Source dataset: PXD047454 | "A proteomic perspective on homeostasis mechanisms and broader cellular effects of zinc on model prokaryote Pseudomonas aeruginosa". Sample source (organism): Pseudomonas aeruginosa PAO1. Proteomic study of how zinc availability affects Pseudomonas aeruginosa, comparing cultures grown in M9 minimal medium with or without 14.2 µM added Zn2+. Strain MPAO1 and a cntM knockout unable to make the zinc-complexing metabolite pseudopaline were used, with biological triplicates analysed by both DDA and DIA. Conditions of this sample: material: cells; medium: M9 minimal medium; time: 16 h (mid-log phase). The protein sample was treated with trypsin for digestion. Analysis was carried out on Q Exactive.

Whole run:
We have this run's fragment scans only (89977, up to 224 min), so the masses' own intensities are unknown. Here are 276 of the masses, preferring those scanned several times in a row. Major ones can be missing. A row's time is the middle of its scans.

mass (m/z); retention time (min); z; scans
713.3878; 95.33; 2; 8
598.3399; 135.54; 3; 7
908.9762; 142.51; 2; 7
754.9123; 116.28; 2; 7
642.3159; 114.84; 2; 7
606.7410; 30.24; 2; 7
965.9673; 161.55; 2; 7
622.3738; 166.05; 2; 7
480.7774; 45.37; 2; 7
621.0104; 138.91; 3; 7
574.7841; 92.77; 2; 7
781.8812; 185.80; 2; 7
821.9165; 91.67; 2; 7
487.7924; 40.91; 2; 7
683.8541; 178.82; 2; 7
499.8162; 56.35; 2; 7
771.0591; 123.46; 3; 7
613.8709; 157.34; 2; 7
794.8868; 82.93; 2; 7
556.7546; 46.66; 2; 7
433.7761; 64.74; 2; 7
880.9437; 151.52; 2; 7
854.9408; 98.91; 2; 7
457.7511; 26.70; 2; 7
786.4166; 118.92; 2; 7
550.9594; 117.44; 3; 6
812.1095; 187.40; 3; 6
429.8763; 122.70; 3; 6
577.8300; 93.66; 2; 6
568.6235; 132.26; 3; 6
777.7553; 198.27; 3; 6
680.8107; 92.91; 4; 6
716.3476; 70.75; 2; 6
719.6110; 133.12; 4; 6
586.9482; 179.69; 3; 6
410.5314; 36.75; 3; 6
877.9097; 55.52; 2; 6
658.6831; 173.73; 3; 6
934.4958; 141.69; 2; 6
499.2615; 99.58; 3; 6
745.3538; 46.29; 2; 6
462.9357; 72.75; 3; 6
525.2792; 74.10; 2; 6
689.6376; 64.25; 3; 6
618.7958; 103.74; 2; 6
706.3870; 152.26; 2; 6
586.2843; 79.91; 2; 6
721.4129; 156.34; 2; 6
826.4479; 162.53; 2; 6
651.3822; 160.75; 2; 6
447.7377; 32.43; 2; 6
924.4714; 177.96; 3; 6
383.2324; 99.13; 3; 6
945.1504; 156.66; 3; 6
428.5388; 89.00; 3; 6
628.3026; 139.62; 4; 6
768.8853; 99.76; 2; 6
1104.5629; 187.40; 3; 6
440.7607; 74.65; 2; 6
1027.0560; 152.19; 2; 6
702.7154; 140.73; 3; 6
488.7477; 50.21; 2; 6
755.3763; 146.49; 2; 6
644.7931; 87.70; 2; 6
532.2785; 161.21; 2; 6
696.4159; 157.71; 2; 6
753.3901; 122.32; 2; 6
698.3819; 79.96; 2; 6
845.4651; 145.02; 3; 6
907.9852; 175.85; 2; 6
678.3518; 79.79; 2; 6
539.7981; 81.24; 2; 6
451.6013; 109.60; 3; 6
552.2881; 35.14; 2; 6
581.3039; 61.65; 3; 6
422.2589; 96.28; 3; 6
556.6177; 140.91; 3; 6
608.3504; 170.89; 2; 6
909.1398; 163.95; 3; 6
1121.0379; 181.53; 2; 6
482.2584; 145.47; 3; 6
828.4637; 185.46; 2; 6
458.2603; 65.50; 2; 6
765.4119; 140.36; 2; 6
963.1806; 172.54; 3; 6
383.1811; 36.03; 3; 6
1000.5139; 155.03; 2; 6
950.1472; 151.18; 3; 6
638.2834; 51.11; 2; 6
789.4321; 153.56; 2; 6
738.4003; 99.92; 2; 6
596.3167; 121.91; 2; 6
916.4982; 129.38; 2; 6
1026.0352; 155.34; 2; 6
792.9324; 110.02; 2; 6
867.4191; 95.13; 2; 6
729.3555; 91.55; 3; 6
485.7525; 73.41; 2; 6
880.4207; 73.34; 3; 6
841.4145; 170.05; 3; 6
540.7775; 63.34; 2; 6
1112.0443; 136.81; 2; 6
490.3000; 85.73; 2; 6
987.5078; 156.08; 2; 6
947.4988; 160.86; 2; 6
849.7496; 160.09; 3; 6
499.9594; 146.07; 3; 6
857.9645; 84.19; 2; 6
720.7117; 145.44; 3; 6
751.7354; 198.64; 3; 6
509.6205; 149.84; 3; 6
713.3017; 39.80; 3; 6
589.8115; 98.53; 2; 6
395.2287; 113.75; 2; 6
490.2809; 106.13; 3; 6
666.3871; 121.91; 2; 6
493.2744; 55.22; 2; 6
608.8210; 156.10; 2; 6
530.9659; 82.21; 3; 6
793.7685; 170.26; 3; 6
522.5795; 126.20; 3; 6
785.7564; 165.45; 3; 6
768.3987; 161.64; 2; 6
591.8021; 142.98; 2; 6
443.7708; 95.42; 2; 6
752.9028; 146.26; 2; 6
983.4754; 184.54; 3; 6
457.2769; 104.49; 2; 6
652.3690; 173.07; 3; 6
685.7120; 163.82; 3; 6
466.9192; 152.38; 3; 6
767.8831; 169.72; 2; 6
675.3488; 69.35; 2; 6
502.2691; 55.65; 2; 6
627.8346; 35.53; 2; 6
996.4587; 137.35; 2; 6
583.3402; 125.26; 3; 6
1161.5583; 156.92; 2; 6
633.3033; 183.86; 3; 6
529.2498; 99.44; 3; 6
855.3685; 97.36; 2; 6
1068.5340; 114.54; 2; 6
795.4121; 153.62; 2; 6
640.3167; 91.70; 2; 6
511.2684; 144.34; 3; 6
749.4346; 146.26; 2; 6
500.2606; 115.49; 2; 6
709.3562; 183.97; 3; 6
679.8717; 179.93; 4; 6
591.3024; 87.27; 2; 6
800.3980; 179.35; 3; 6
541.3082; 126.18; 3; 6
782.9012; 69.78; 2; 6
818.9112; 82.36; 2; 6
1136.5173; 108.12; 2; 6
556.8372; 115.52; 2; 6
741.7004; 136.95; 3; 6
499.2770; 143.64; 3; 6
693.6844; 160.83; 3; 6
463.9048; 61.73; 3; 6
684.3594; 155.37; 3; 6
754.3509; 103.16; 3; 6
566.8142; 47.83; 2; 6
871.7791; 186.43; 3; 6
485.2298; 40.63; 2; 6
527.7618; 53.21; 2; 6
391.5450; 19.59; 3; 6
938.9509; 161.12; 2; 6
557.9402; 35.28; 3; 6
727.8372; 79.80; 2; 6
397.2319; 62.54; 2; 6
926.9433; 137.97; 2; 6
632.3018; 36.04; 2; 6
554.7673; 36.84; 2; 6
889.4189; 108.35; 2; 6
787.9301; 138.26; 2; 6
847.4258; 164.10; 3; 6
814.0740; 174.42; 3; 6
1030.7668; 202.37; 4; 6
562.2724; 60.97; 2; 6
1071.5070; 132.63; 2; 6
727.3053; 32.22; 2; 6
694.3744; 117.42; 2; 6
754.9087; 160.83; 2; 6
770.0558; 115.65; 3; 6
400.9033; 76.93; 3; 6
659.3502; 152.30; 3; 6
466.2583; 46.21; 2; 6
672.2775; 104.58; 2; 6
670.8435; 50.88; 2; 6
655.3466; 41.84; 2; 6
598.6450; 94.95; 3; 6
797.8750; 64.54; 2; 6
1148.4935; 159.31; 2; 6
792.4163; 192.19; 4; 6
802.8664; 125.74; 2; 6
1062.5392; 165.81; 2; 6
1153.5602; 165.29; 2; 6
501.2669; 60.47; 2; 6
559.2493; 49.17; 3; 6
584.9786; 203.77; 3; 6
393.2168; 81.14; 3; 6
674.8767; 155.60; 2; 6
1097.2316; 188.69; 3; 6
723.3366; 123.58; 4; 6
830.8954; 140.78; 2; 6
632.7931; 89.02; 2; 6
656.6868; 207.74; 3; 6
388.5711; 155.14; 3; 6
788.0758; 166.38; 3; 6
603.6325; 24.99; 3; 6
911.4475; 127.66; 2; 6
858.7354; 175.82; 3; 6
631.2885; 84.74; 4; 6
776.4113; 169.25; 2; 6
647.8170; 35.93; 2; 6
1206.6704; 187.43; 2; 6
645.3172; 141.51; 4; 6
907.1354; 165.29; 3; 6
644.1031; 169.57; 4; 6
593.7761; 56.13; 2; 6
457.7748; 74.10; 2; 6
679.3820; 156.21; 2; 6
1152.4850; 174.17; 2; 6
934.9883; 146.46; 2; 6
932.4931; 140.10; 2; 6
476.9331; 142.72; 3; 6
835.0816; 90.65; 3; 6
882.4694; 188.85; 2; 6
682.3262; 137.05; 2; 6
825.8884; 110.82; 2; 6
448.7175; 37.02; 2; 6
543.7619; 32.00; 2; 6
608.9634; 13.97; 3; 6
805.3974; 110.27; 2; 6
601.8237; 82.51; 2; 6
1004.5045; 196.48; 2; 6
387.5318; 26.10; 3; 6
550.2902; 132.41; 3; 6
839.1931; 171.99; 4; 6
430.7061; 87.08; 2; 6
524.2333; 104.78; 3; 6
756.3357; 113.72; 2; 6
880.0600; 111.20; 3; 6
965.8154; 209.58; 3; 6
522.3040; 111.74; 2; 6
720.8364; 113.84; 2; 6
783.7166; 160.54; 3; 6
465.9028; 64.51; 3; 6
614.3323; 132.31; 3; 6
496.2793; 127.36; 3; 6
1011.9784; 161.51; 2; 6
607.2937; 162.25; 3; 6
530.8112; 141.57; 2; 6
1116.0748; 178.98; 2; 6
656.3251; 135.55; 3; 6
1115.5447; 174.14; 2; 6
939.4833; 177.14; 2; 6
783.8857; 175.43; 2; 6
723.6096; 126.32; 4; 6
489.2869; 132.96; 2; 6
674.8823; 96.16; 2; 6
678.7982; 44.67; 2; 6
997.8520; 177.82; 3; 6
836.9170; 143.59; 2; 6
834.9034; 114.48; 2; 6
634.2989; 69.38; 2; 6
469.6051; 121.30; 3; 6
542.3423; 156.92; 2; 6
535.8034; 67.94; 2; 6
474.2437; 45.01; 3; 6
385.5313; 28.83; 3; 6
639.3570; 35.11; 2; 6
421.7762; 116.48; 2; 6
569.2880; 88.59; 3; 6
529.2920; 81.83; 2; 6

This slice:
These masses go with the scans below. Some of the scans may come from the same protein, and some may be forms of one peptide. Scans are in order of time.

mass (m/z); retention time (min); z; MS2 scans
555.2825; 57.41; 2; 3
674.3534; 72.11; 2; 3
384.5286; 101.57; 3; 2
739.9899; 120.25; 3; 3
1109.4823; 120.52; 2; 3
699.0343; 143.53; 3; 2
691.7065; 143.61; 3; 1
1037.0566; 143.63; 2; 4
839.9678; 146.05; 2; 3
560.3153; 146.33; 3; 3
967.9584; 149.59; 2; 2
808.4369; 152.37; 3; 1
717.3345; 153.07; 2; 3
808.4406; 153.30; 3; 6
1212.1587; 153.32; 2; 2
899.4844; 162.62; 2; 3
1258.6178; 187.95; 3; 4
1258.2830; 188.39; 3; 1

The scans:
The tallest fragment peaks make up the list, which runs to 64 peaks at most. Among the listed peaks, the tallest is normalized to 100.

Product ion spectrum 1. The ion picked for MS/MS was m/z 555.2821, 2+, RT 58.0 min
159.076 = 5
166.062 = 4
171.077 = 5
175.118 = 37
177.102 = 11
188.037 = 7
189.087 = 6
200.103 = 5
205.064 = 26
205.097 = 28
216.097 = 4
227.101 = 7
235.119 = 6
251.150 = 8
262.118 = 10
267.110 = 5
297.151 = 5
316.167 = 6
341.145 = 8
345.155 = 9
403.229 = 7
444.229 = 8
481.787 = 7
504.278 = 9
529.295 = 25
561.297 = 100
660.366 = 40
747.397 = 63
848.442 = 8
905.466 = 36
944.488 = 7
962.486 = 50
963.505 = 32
Peaks accounted for:
175.118  y1+
403.229  y3+
504.278  y4+
561.297  y5+
660.366  y6+
747.397  y7+
848.442  y8+
905.466  y9+
962.486  y10+
205.097  b2+
262.118  b3+
444.229  y9-H2O++
345.155  b4-H2O+
177.102  a2+
159.076  int. GT
171.077  int. TS-H2O
189.087  int. TS
216.097  int. GGT
Proposed peptide: FGGTSVGTVER
Confidence: near certain
Also possible: -

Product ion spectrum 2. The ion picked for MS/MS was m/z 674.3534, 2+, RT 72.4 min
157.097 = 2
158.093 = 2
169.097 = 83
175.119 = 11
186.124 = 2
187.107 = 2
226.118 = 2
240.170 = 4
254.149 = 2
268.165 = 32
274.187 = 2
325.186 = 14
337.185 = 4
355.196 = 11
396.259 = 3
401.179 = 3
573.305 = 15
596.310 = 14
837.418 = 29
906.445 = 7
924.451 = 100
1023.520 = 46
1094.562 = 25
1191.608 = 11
Peaks accounted for:
175.119  y1+
274.187  y2+
573.305  y5+
837.418  y7+
924.451  y8+
1023.520  y9+
1094.562  y10+
1191.608  y11+
596.310  y11++
157.097  b2+
254.149  b3+
325.186  b4+
158.093  y1-NH3+
906.445  y8-H2O+
169.097  int. PA
187.107  int. VS
268.165  int. VPA
355.196  int. PAVS
401.179  int. TGNQ
Proposed peptide: GVPAVSYTGNQVR
Confidence: near certain
Also possible: -

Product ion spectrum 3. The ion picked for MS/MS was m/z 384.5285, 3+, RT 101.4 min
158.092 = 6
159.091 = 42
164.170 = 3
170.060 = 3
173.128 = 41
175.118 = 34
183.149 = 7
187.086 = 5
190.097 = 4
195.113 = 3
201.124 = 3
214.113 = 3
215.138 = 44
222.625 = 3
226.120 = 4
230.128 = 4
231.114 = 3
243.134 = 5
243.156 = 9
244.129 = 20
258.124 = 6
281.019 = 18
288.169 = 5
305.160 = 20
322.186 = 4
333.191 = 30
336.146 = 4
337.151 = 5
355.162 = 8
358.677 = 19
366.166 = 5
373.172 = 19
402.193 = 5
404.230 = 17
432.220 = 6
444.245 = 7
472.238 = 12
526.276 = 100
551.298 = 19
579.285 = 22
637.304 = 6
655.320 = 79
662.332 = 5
Peaks accounted for:
333.191  y2+
404.230  y3+
551.298  y4+
244.129  b2+
373.172  b3+
187.086  b3++
472.238  b4+
662.332  y5-H2O+
226.120  b2-H2O+
355.162  b3-H2O+
366.166  b6-NH3++
444.245  a4+
159.091  immonium W
Proposed peptide: KDEVEFAWK
Confidence: near certain
Also possible: -

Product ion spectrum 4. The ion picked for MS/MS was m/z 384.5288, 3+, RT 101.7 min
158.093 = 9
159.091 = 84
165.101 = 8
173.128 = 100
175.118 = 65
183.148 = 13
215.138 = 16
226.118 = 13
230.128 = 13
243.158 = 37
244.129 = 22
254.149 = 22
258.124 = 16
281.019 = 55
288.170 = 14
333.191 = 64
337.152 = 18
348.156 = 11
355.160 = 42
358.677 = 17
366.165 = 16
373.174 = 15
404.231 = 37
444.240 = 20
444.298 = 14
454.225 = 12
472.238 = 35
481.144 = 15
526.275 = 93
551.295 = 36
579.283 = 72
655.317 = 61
Same precursor as scan 3 and at about the same time. Shared peaks include that scan's b2+, b3+, b4+, y2+, y3+ and y4+.
Peaks accounted for:
333.191  y2+
404.231  y3+
551.295  y4+
244.129  b2+
373.174  b3+
472.238  b4+
226.118  b2-H2O+
355.160  b3-H2O+
454.225  b4-H2O+
366.165  b6-NH3++
348.156  int. EFA
159.091  immonium W
Proposed peptide: KDEVEFAWK
Confidence: near certain
Also possible: -

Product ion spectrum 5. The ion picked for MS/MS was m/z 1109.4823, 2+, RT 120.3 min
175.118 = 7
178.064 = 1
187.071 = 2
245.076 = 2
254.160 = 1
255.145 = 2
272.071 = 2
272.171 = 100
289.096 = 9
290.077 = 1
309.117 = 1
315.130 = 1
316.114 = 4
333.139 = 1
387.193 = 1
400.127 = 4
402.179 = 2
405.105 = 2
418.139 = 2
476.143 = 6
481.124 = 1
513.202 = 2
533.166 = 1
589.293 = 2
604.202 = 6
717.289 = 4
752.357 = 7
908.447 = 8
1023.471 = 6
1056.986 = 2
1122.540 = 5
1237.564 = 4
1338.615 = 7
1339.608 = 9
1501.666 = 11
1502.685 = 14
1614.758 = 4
Peaks accounted for:
175.118  y1+
272.171  y2+
387.193  y3+
589.293  y5+
752.357  y6+
908.447  y8+
1023.471  y9+
1122.540  y10+
1237.564  y11+
1338.615  y12+
1501.666  y13+
1614.758  y14+
187.071  b2+
316.114  b3+
476.143  b4+
604.202  b5+
717.289  b6+
254.160  y2-H2O+
255.145  y2-NH3+
245.076  int. DE
272.071  int. EC[Carbamidomethyl]-H2O
289.096  int. C[Carbamidomethyl]Q
290.077  int. EC[Carbamidomethyl]
400.127  int. EC[Carbamidomethyl]Q-H2O
402.179  int. C[Carbamidomethyl]QI
405.105  int. DEC[Carbamidomethyl]
418.139  int. EC[Carbamidomethyl]Q
533.166  int. DEC[Carbamidomethyl]Q
1339.608  y12+ iso1
Proposed peptide: ADEC[Carbamidomethyl]QIYTDVDGVYTTDPR
Confidence: near certain
Also possible: -

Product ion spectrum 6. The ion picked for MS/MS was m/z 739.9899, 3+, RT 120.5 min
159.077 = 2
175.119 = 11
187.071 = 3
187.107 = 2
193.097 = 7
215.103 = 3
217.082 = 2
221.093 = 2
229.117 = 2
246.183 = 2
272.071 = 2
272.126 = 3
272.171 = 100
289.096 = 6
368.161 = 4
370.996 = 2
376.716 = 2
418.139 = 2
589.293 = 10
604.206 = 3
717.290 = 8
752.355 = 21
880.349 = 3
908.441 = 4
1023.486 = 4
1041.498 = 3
The same neutral mass as scan 5, in a different charge state and at about the same time. Shared peaks include that scan's b5+, b6+, y1+, y2+, y5+, y6+, y8+ and y9+.
Peaks accounted for:
175.119  y1+
272.171  y2+
589.293  y5+
752.355  y6+
908.441  y8+
1023.486  y9+
187.071  b2+
604.206  b5+
717.290  b6+
880.349  b7+
159.077  a2+
187.107  int. DV-CO
215.103  int. DV
217.082  int. TD
272.126  int. VDG
289.096  int. C[Carbamidomethyl]Q
418.139  int. EC[Carbamidomethyl]Q
Proposed peptide: ADEC[Carbamidomethyl]QIYTDVDGVYTTDPR
Confidence: near certain
Also possible: -

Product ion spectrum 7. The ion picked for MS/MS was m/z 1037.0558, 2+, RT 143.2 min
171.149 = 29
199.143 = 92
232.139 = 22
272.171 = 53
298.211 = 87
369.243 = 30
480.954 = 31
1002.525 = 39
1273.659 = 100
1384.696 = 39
Peaks accounted for:
232.139  y2+
1002.525  y10+
199.143  b2+
298.211  b3+
171.149  a2+
Proposed peptide: VVVVAGFQGVDGNGNITTLGR
Confidence: very likely
Also possible: -

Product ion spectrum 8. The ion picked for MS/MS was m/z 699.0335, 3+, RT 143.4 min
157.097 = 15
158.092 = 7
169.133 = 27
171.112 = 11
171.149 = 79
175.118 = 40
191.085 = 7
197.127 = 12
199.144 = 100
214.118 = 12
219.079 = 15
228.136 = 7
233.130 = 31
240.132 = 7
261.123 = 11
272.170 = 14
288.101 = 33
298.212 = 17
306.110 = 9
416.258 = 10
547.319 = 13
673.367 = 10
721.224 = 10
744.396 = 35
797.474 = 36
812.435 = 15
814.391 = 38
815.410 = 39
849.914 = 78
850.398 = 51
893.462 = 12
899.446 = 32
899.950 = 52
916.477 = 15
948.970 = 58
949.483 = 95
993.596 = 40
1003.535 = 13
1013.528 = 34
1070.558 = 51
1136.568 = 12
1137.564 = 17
Peaks accounted for:
175.118  y1+
547.319  y5+
814.391  y16++
849.914  y17++
899.446  y18++
948.970  y19++
199.144  b2+
298.212  b3+
158.092  y1-NH3+
171.149  a2+
228.136  int. VAG
899.950  y18++ iso1
Proposed peptide: VVVVAGFQGVDGNGNITTLGR, carrying a sodium ion in place of a proton (+21.982 Da) at an undetermined site
Confidence: toss-up
Also possible: -

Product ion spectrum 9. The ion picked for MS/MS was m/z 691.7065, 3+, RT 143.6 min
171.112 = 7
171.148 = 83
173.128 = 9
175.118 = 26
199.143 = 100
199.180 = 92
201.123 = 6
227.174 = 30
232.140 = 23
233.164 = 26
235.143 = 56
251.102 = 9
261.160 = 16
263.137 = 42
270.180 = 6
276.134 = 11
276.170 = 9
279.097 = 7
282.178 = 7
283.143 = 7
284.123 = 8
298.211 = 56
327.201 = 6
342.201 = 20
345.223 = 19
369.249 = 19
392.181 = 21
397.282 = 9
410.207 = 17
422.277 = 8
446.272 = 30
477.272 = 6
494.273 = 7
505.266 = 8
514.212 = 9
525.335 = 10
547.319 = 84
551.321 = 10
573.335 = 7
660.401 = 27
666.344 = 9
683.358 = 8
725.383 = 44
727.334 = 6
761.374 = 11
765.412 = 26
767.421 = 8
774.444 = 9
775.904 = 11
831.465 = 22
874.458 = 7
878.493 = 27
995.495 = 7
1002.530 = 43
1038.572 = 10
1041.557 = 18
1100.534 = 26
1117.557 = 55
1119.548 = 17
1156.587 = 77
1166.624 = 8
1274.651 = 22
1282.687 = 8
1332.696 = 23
Same neutral mass as scan 7, in a different charge state and at about the same time. The peaks in common include that scan's b2+, b3+, y2+ and y10+.
Peaks accounted for:
175.118  y1+
232.140  y2+
345.223  y3+
446.272  y4+
547.319  y5+
660.401  y6+
774.444  y7+
831.465  y8+
1002.530  y10+
1117.557  y11+
199.143  b2+
298.211  b3+
397.282  b4+
525.335  b6+
1100.534  y11-NH3+
171.148  a2+
171.112  int. VA
270.180  int. VVA
276.134  int. FQ
327.201  int. VVAG
369.249  int. VVVA
Proposed peptide: VVVVAGFQGVDGNGNITTLGR
Confidence: near certain
Also possible: -

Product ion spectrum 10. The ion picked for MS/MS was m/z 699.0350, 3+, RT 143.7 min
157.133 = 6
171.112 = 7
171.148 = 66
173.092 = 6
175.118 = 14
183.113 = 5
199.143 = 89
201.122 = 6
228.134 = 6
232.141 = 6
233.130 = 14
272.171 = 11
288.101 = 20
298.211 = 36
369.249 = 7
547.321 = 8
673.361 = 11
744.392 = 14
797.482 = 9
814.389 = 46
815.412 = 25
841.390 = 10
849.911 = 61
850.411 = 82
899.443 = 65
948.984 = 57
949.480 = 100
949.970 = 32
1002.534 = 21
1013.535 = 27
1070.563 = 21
Peaks accounted for:
175.118  y1+
232.141  y2+
547.321  y5+
1002.534  y10+
814.389  y16++
849.911  y17++
899.443  y18++
948.984  y19++
199.143  b2+
298.211  b3+
841.390  y17-NH3++
171.148  a2+
171.112  int. VA
228.134  int. NI
369.249  int. VVVA
850.411  y17++ iso1
949.480  y19++ iso1
Proposed peptide: VVVVAGFQGVDGNGNITTLGR plus a sodium ion in place of a proton (+21.982 Da), site not determined
Confidence: toss-up
Also possible: -

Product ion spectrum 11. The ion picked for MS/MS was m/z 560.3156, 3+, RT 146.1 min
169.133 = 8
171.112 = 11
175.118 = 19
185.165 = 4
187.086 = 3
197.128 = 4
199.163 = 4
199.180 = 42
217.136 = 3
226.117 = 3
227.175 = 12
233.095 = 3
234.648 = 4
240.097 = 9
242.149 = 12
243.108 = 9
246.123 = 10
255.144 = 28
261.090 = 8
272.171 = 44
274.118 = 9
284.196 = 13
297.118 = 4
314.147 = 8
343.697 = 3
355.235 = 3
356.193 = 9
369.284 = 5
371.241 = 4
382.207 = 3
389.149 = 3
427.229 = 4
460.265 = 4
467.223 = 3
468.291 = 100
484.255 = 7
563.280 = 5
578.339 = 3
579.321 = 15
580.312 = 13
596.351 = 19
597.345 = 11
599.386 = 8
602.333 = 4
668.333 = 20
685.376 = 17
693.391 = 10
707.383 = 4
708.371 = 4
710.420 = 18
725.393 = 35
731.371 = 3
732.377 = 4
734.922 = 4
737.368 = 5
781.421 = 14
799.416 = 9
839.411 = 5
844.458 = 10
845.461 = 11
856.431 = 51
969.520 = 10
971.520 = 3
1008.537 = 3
Peaks accounted for:
175.118  y1+
272.171  y2+
371.241  y3+
468.291  y4+
234.648  y4++
596.351  y5+
725.393  y6+
856.431  y7+
969.520  y8+
227.175  b2+
284.196  b3+
710.420  b7+
255.144  y2-NH3+
579.321  y5-NH3+
707.383  y6-H2O+
708.371  y6-NH3+
839.411  y7-NH3+
693.391  b7-NH3+
199.180  a2+
169.133  int. PV-CO
171.112  int. IG
197.128  int. PV
226.117  int. QP
233.095  int. ME-CO
242.149  int. QI
243.108  int. NQ
261.090  int. ME
314.147  int. ANQ
355.235  int. IGLA
356.193  int. NQI
389.149  int. MEQ
427.229  int. LANQ
Proposed peptide: LIGLANQIMEQPVPR
Confidence: near certain
Also possible: -

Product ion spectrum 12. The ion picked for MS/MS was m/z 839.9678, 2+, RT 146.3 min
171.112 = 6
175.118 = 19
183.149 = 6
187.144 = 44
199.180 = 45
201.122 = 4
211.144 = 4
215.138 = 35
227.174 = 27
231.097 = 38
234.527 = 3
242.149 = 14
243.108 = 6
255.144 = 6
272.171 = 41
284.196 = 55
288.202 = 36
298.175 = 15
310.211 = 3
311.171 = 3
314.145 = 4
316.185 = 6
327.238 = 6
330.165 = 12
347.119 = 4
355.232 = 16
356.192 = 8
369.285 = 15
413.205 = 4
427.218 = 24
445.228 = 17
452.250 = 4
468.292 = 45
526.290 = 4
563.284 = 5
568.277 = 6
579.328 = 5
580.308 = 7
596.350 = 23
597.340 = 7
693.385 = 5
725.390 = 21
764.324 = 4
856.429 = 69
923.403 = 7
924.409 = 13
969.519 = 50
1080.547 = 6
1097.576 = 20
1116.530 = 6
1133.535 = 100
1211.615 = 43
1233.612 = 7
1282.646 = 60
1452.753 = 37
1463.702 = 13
Same neutral mass as scan 11, at another charge and at about the same time. The peaks in common include scan 11's b3+, y1+, y2+, y4+, y5+, y6+, y7+ and y8+.
Peaks accounted for:
175.118  y1+
272.171  y2+
468.292  y4+
596.350  y5+
725.390  y6+
856.429  y7+
969.519  y8+
1097.576  y9+
1211.615  y10+
1282.646  y11+
1452.753  y13+
227.174  b2+
284.196  b3+
255.144  y2-NH3+
579.328  y5-NH3+
1080.547  y9-NH3+
693.385  b7-NH3+
199.180  a2+
171.112  int. IG
242.149  int. QI
243.108  int. NQ
314.145  int. ANQ
355.232  int. IGLA
356.192  int. NQI
Proposed peptide: LIGLANQIMEQPVPR
Confidence: near certain
Also possible: -
Probably co-isolated: TITEVPIWC[Carbamidomethyl]SSDLR (2+, m/z 838.92): b2+ 215.138, y2+ 288.202, b3+ 316.185, b4+ 445.228, y7+ 923.403, y9+ 1133.535

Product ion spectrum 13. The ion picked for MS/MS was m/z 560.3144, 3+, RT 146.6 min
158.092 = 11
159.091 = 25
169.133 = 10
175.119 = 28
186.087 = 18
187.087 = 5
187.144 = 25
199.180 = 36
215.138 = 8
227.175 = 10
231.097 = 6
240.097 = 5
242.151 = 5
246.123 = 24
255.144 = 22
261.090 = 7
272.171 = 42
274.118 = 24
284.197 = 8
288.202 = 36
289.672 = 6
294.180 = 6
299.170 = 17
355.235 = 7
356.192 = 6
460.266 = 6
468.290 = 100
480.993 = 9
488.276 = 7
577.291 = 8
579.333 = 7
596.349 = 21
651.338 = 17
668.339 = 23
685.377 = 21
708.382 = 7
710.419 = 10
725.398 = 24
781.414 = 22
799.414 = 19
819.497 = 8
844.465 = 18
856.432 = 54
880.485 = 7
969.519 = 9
Same neutral mass as scan 12, at another charge and at about the same time. The peaks in common include scan 12's b3+, y1+, y2+, y4+, y5+, y6+, y7+ and y8+.
Peaks accounted for:
175.119  y1+
272.171  y2+
468.290  y4+
596.349  y5+
725.398  y6+
856.432  y7+
969.519  y8+
227.175  b2+
284.197  b3+
710.419  b7+
158.092  y1-NH3+
255.144  y2-NH3+
199.180  a2+
186.087  int. AN
242.151  int. QI
261.090  int. ME
294.180  int. PVP
299.170  int. LAN
355.235  int. IGLA
356.192  int. NQI
Proposed peptide: LIGLANQIMEQPVPR
Confidence: near certain
Also possible: -

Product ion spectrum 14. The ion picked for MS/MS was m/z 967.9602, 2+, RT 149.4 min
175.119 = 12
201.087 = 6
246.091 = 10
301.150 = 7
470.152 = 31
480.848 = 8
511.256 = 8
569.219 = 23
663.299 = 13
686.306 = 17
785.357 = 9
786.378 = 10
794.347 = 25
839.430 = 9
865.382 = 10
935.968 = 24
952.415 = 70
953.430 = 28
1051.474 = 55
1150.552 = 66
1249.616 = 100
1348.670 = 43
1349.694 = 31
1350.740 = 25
Peaks accounted for:
175.119  y1+
663.299  y6+
794.347  y7+
865.382  y8+
952.415  y9+
1051.474  y10+
1150.552  y11+
1249.616  y12+
1348.670  y13+
201.087  b2+
686.306  b7+
785.357  b8+
470.152  b5-H2O+
569.219  b6-H2O+
Proposed peptide: EAGDDVVVVVSAMSGETNR
Confidence: near certain
Also possible: -

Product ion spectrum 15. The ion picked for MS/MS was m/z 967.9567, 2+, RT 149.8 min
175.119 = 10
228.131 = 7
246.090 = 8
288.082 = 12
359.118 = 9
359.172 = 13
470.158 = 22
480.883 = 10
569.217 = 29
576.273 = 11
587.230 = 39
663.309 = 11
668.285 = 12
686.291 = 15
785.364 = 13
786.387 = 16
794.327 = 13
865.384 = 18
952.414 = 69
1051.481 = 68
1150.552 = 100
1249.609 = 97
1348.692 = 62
Same precursor as scan 14 and at about the same time. Recurring here: that scan's y1+, y6+, y8+, y9+, y10+, y11+, y12+ and y13+.
Peaks accounted for:
175.119  y1+
576.273  y5+
663.309  y6+
865.384  y8+
952.414  y9+
1051.481  y10+
1150.552  y11+
1249.609  y12+
1348.692  y13+
587.230  b6+
686.291  b7+
785.364  b8+
470.158  b5-H2O+
569.217  b6-H2O+
668.285  b7-H2O+
288.082  int. GDD
359.118  int. AGDD
Proposed peptide: EAGDDVVVVVSAMSGETNR
Confidence: near certain
Also possible: -

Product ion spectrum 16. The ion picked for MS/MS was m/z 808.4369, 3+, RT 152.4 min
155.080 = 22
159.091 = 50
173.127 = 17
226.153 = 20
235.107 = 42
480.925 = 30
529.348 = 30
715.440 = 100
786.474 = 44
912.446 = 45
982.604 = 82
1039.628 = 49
Peaks accounted for:
529.348  y5+
715.440  y7+
786.474  y8+
982.604  y10+
1039.628  y11+
173.127  a2+
155.080  int. GP
226.153  int. PK
159.091  immonium W
Proposed peptide: LSEAPKPYPAGSWGPVASVALVAR
Confidence: toss-up
Also possible: -

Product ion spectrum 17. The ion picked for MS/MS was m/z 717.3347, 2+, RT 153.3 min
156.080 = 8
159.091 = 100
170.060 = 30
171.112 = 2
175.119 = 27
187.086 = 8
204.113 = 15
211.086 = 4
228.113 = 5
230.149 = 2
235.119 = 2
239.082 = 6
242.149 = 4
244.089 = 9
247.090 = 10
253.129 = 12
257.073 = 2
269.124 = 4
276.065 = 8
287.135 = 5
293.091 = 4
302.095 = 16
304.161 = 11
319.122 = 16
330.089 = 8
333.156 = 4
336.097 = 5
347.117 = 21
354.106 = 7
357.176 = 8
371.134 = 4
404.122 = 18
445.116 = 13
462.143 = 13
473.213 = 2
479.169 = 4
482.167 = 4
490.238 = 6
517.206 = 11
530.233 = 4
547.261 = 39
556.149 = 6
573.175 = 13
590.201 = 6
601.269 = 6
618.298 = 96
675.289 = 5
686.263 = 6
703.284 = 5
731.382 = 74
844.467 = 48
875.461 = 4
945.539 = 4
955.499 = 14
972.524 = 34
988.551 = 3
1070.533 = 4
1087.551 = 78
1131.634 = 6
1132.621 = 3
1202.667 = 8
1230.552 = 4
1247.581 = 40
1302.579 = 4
Peaks accounted for:
175.119  y1+
304.161  y2+
490.238  y3+
547.261  y4+
618.298  y5+
731.382  y6+
844.467  y7+
972.524  y8+
1087.551  y9+
1247.581  y10+
347.117  b2+
462.143  b3+
590.201  b4+
703.284  b5+
287.135  y2-NH3+
473.213  y3-NH3+
530.233  y4-NH3+
601.269  y5-NH3+
955.499  y8-NH3+
1070.533  y9-NH3+
1230.552  y10-NH3+
573.175  b4-NH3+
686.263  b5-NH3+
319.122  a2+
675.289  a5+
242.149  int. QL
276.065  int. C[Carbamidomethyl]D
357.176  int. DQL
404.122  int. C[Carbamidomethyl]DQ
517.206  int. C[Carbamidomethyl]DQL
159.091  immonium W
Proposed peptide: WC[Carbamidomethyl]DQLIAGWER
Confidence: near certain
Also possible: -

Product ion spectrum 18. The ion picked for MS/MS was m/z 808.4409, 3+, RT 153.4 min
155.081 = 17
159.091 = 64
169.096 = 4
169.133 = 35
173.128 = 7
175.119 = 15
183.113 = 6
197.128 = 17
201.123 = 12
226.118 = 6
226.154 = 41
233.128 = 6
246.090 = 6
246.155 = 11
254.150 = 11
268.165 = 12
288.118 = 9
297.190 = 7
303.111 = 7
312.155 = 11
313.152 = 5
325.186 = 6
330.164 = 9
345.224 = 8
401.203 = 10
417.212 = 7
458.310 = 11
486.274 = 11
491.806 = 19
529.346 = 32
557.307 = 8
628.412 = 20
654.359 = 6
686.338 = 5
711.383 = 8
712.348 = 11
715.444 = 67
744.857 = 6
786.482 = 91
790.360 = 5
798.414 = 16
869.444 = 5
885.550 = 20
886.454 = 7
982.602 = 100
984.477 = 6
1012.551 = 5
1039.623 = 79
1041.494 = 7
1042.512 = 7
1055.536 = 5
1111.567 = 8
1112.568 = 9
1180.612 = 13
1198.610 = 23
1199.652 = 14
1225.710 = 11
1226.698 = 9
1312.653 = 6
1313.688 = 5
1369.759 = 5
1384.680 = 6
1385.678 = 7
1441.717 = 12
Peaks accounted for:
175.119  y1+
246.155  y2+
345.224  y3+
458.310  y4+
529.346  y5+
628.412  y6+
715.444  y7+
786.482  y8+
885.550  y9+
982.602  y10+
491.806  y10++
1039.623  y11+
1225.710  y12+
1369.759  y14+
201.123  b2+
330.164  b3+
401.203  b4+
1111.567  b11+
1198.610  b12+
1384.680  b13+
1441.717  b14+
183.113  b2-H2O+
312.155  b3-H2O+
869.444  b8-NH3+
712.348  b14-H2O++
173.128  a2+
155.081  int. GP
169.096  int. AP
169.133  int. PV-CO
197.128  int. PV
226.118  int. PAG
226.154  int. PK
254.150  int. GPV
268.165  int. PVA
288.118  int. SEA
297.190  int. APK
313.152  int. PAGS
325.186  int. GPVA
486.274  int. PKPY
654.359  int. PKPYPA
159.091  immonium W
1112.568  b11+ iso1
1385.678  b13+ iso1
Proposed peptide: LSEAPKPYPAGSWGPVASVALVAR
Confidence: near certain
Also possible: -

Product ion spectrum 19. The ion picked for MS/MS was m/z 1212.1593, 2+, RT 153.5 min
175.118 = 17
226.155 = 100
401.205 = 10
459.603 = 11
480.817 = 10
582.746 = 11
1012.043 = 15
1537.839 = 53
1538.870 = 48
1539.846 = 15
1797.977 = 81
Peaks accounted for:
175.118  y1+
1537.839  y16+
1797.977  y18+
1012.043  y20++
401.205  b4+
226.155  int. PK
Proposed peptide: LSEAPKPYPAGSWGPVASVALVAR
Confidence: toss-up
Also possible: -

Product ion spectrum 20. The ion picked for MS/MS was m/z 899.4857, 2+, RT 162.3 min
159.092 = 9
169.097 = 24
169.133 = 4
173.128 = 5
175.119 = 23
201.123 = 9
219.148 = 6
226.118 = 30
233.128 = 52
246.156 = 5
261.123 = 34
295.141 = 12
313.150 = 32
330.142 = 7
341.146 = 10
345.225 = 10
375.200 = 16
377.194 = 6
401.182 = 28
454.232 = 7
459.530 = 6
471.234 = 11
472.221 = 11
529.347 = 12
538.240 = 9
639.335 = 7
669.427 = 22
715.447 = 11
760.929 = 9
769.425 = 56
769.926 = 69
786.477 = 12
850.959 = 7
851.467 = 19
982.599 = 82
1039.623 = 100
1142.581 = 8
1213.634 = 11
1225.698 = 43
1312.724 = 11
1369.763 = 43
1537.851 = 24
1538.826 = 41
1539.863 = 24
Relative to scan 18, this peptide measures about 625.34 Da lighter. Recurring here: that scan's y3+, y5+, y7+, y8+, y10+, y11+, y12+ and y14+.
Peaks accounted for:
175.119  y1+
246.156  y2+
345.225  y3+
529.347  y5+
715.447  y7+
786.477  y8+
982.599  y10+
1039.623  y11+
1225.698  y12+
1312.724  y13+
1369.763  y14+
1537.851  y16+
769.425  y16++
850.959  y17++
261.123  b2+
233.128  a2+
169.097  int. PA
226.118  int. PAG
313.150  int. PAGS
159.092  immonium W
769.926  y16++ iso1
Proposed peptide: PYPAGSWGPVASVALVAR
Confidence: near certain
Also possible: -

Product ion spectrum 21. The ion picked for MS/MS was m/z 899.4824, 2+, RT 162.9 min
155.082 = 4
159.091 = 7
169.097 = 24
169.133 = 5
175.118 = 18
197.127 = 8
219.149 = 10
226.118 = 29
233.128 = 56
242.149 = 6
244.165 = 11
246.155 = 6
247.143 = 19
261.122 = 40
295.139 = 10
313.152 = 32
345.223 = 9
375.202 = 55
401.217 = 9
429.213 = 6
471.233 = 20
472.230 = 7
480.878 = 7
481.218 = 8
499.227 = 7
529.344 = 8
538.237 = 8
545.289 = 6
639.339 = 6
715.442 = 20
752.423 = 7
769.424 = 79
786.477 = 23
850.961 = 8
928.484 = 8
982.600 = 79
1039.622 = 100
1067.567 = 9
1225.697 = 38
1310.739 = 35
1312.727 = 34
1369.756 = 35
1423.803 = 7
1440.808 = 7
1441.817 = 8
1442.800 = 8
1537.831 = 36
The same precursor as scan 20. The peaks in common include scan 20's y10+, y11+, y12+, y13+, y14+, y16+, y16++ and y17++.
Peaks accounted for:
175.118  y1+
246.155  y2+
345.223  y3+
529.344  y5+
715.442  y7+
786.477  y8+
982.600  y10+
1039.622  y11+
1225.697  y12+
1312.727  y13+
1369.756  y14+
1440.808  y15+
1537.831  y16+
769.424  y16++
850.961  y17++
261.122  b2+
429.213  b4+
233.128  a2+
401.217  a4+
155.082  int. GP
169.097  int. PA
169.133  int. PV-CO
197.127  int. PV
226.118  int. PAG
313.152  int. PAGS
499.227  int. PAGSW
159.091  immonium W
1441.817  y15+ iso1
Proposed peptide: PYPAGSWGPVASVALVAR
Confidence: near certain
Also possible: -

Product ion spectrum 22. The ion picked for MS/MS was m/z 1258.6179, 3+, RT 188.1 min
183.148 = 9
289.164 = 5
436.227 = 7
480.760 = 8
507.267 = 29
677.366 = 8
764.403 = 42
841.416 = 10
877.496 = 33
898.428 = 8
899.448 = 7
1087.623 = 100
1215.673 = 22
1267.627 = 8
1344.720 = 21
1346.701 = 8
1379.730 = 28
Peaks accounted for:
289.164  y2+
436.227  y3+
507.267  y4+
677.366  y6+
764.403  y7+
877.496  y8+
1087.623  y10+
1215.673  y11+
1344.720  y12+
841.416  b7+
898.428  b8+
1379.730  b13+
Proposed peptide: VLHSFQEGPGTLITIDDEEESMEQPIISGIAFNR at M+1
Confidence: very likely
Also possible: -

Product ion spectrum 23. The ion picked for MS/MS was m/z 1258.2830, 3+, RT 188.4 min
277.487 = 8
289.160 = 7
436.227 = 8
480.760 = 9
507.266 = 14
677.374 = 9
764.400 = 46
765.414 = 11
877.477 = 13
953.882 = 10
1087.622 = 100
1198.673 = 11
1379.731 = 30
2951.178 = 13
Peaks accounted for:
289.160  y2+
436.227  y3+
507.266  y4+
677.374  y6+
764.400  y7+
877.477  y8+
1087.622  y10+
1379.731  b13+
1198.673  y11-NH3+
Proposed peptide: VLHSFQEGPGTLITIDDEEESMEQPIISGIAFNR
Confidence: toss-up
Also possible: -

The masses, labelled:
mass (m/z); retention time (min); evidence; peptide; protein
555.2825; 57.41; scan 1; FGGTSVGTVER; lysC
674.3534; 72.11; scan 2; GVPAVSYTGNQVR; lysC
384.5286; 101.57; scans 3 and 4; KDEVEFAWK; zwf
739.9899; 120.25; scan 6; ADEC[Carbamidomethyl]QIYTDVDGVYTTDPR; lysC
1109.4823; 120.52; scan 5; ADEC[Carbamidomethyl]QIYTDVDGVYTTDPR; lysC
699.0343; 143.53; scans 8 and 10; VVVVAGFQGVDGNGNITTLGR, carrying a sodium ion in place of a proton (+21.982 Da) at an undetermined site (only a guess); lysC, if the peptide is right
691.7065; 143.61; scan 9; VVVVAGFQGVDGNGNITTLGR; lysC
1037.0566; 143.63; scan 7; VVVVAGFQGVDGNGNITTLGR; lysC
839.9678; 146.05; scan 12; LIGLANQIMEQPVPR; lysC
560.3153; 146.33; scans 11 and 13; LIGLANQIMEQPVPR; lysC
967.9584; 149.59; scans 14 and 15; EAGDDVVVVVSAMSGETNR; lysC
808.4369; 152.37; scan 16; LSEAPKPYPAGSWGPVASVALVAR (uncertain); zwf, if the peptide is right
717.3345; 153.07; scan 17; WC[Carbamidomethyl]DQLIAGWER; zwf
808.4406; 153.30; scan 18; LSEAPKPYPAGSWGPVASVALVAR; zwf
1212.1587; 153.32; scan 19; LSEAPKPYPAGSWGPVASVALVAR (uncertain); zwf, if the peptide is right
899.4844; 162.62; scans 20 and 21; PYPAGSWGPVASVALVAR; zwf
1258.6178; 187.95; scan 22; VLHSFQEGPGTLITIDDEEESMEQPIISGIAFNR at M+1; lysC
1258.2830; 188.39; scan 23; VLHSFQEGPGTLITIDDEEESMEQPIISGIAFNR (uncertain); lysC, if the peptide is right

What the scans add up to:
- Scans 1, 2, 5, 6, 7, 9, 11, 12, 13, 14, 15 and 22: 7 peptides of Aspartokinase (lysC, O69077). These scans cover residues 8-18, 31-64, 89-101, 130-150, 166-184 and 228-261 of its 412 residues. Scans 8, 10 and 23 may belong here too.
- Scans 3, 4, 17, 18, 20 and 21: 4 peptides of Glucose-6-phosphate 1-dehydrogenase (zwf, O68282). These scans cover residues 437-480 of its 489 residues. Scans 16 and 19 may belong here too.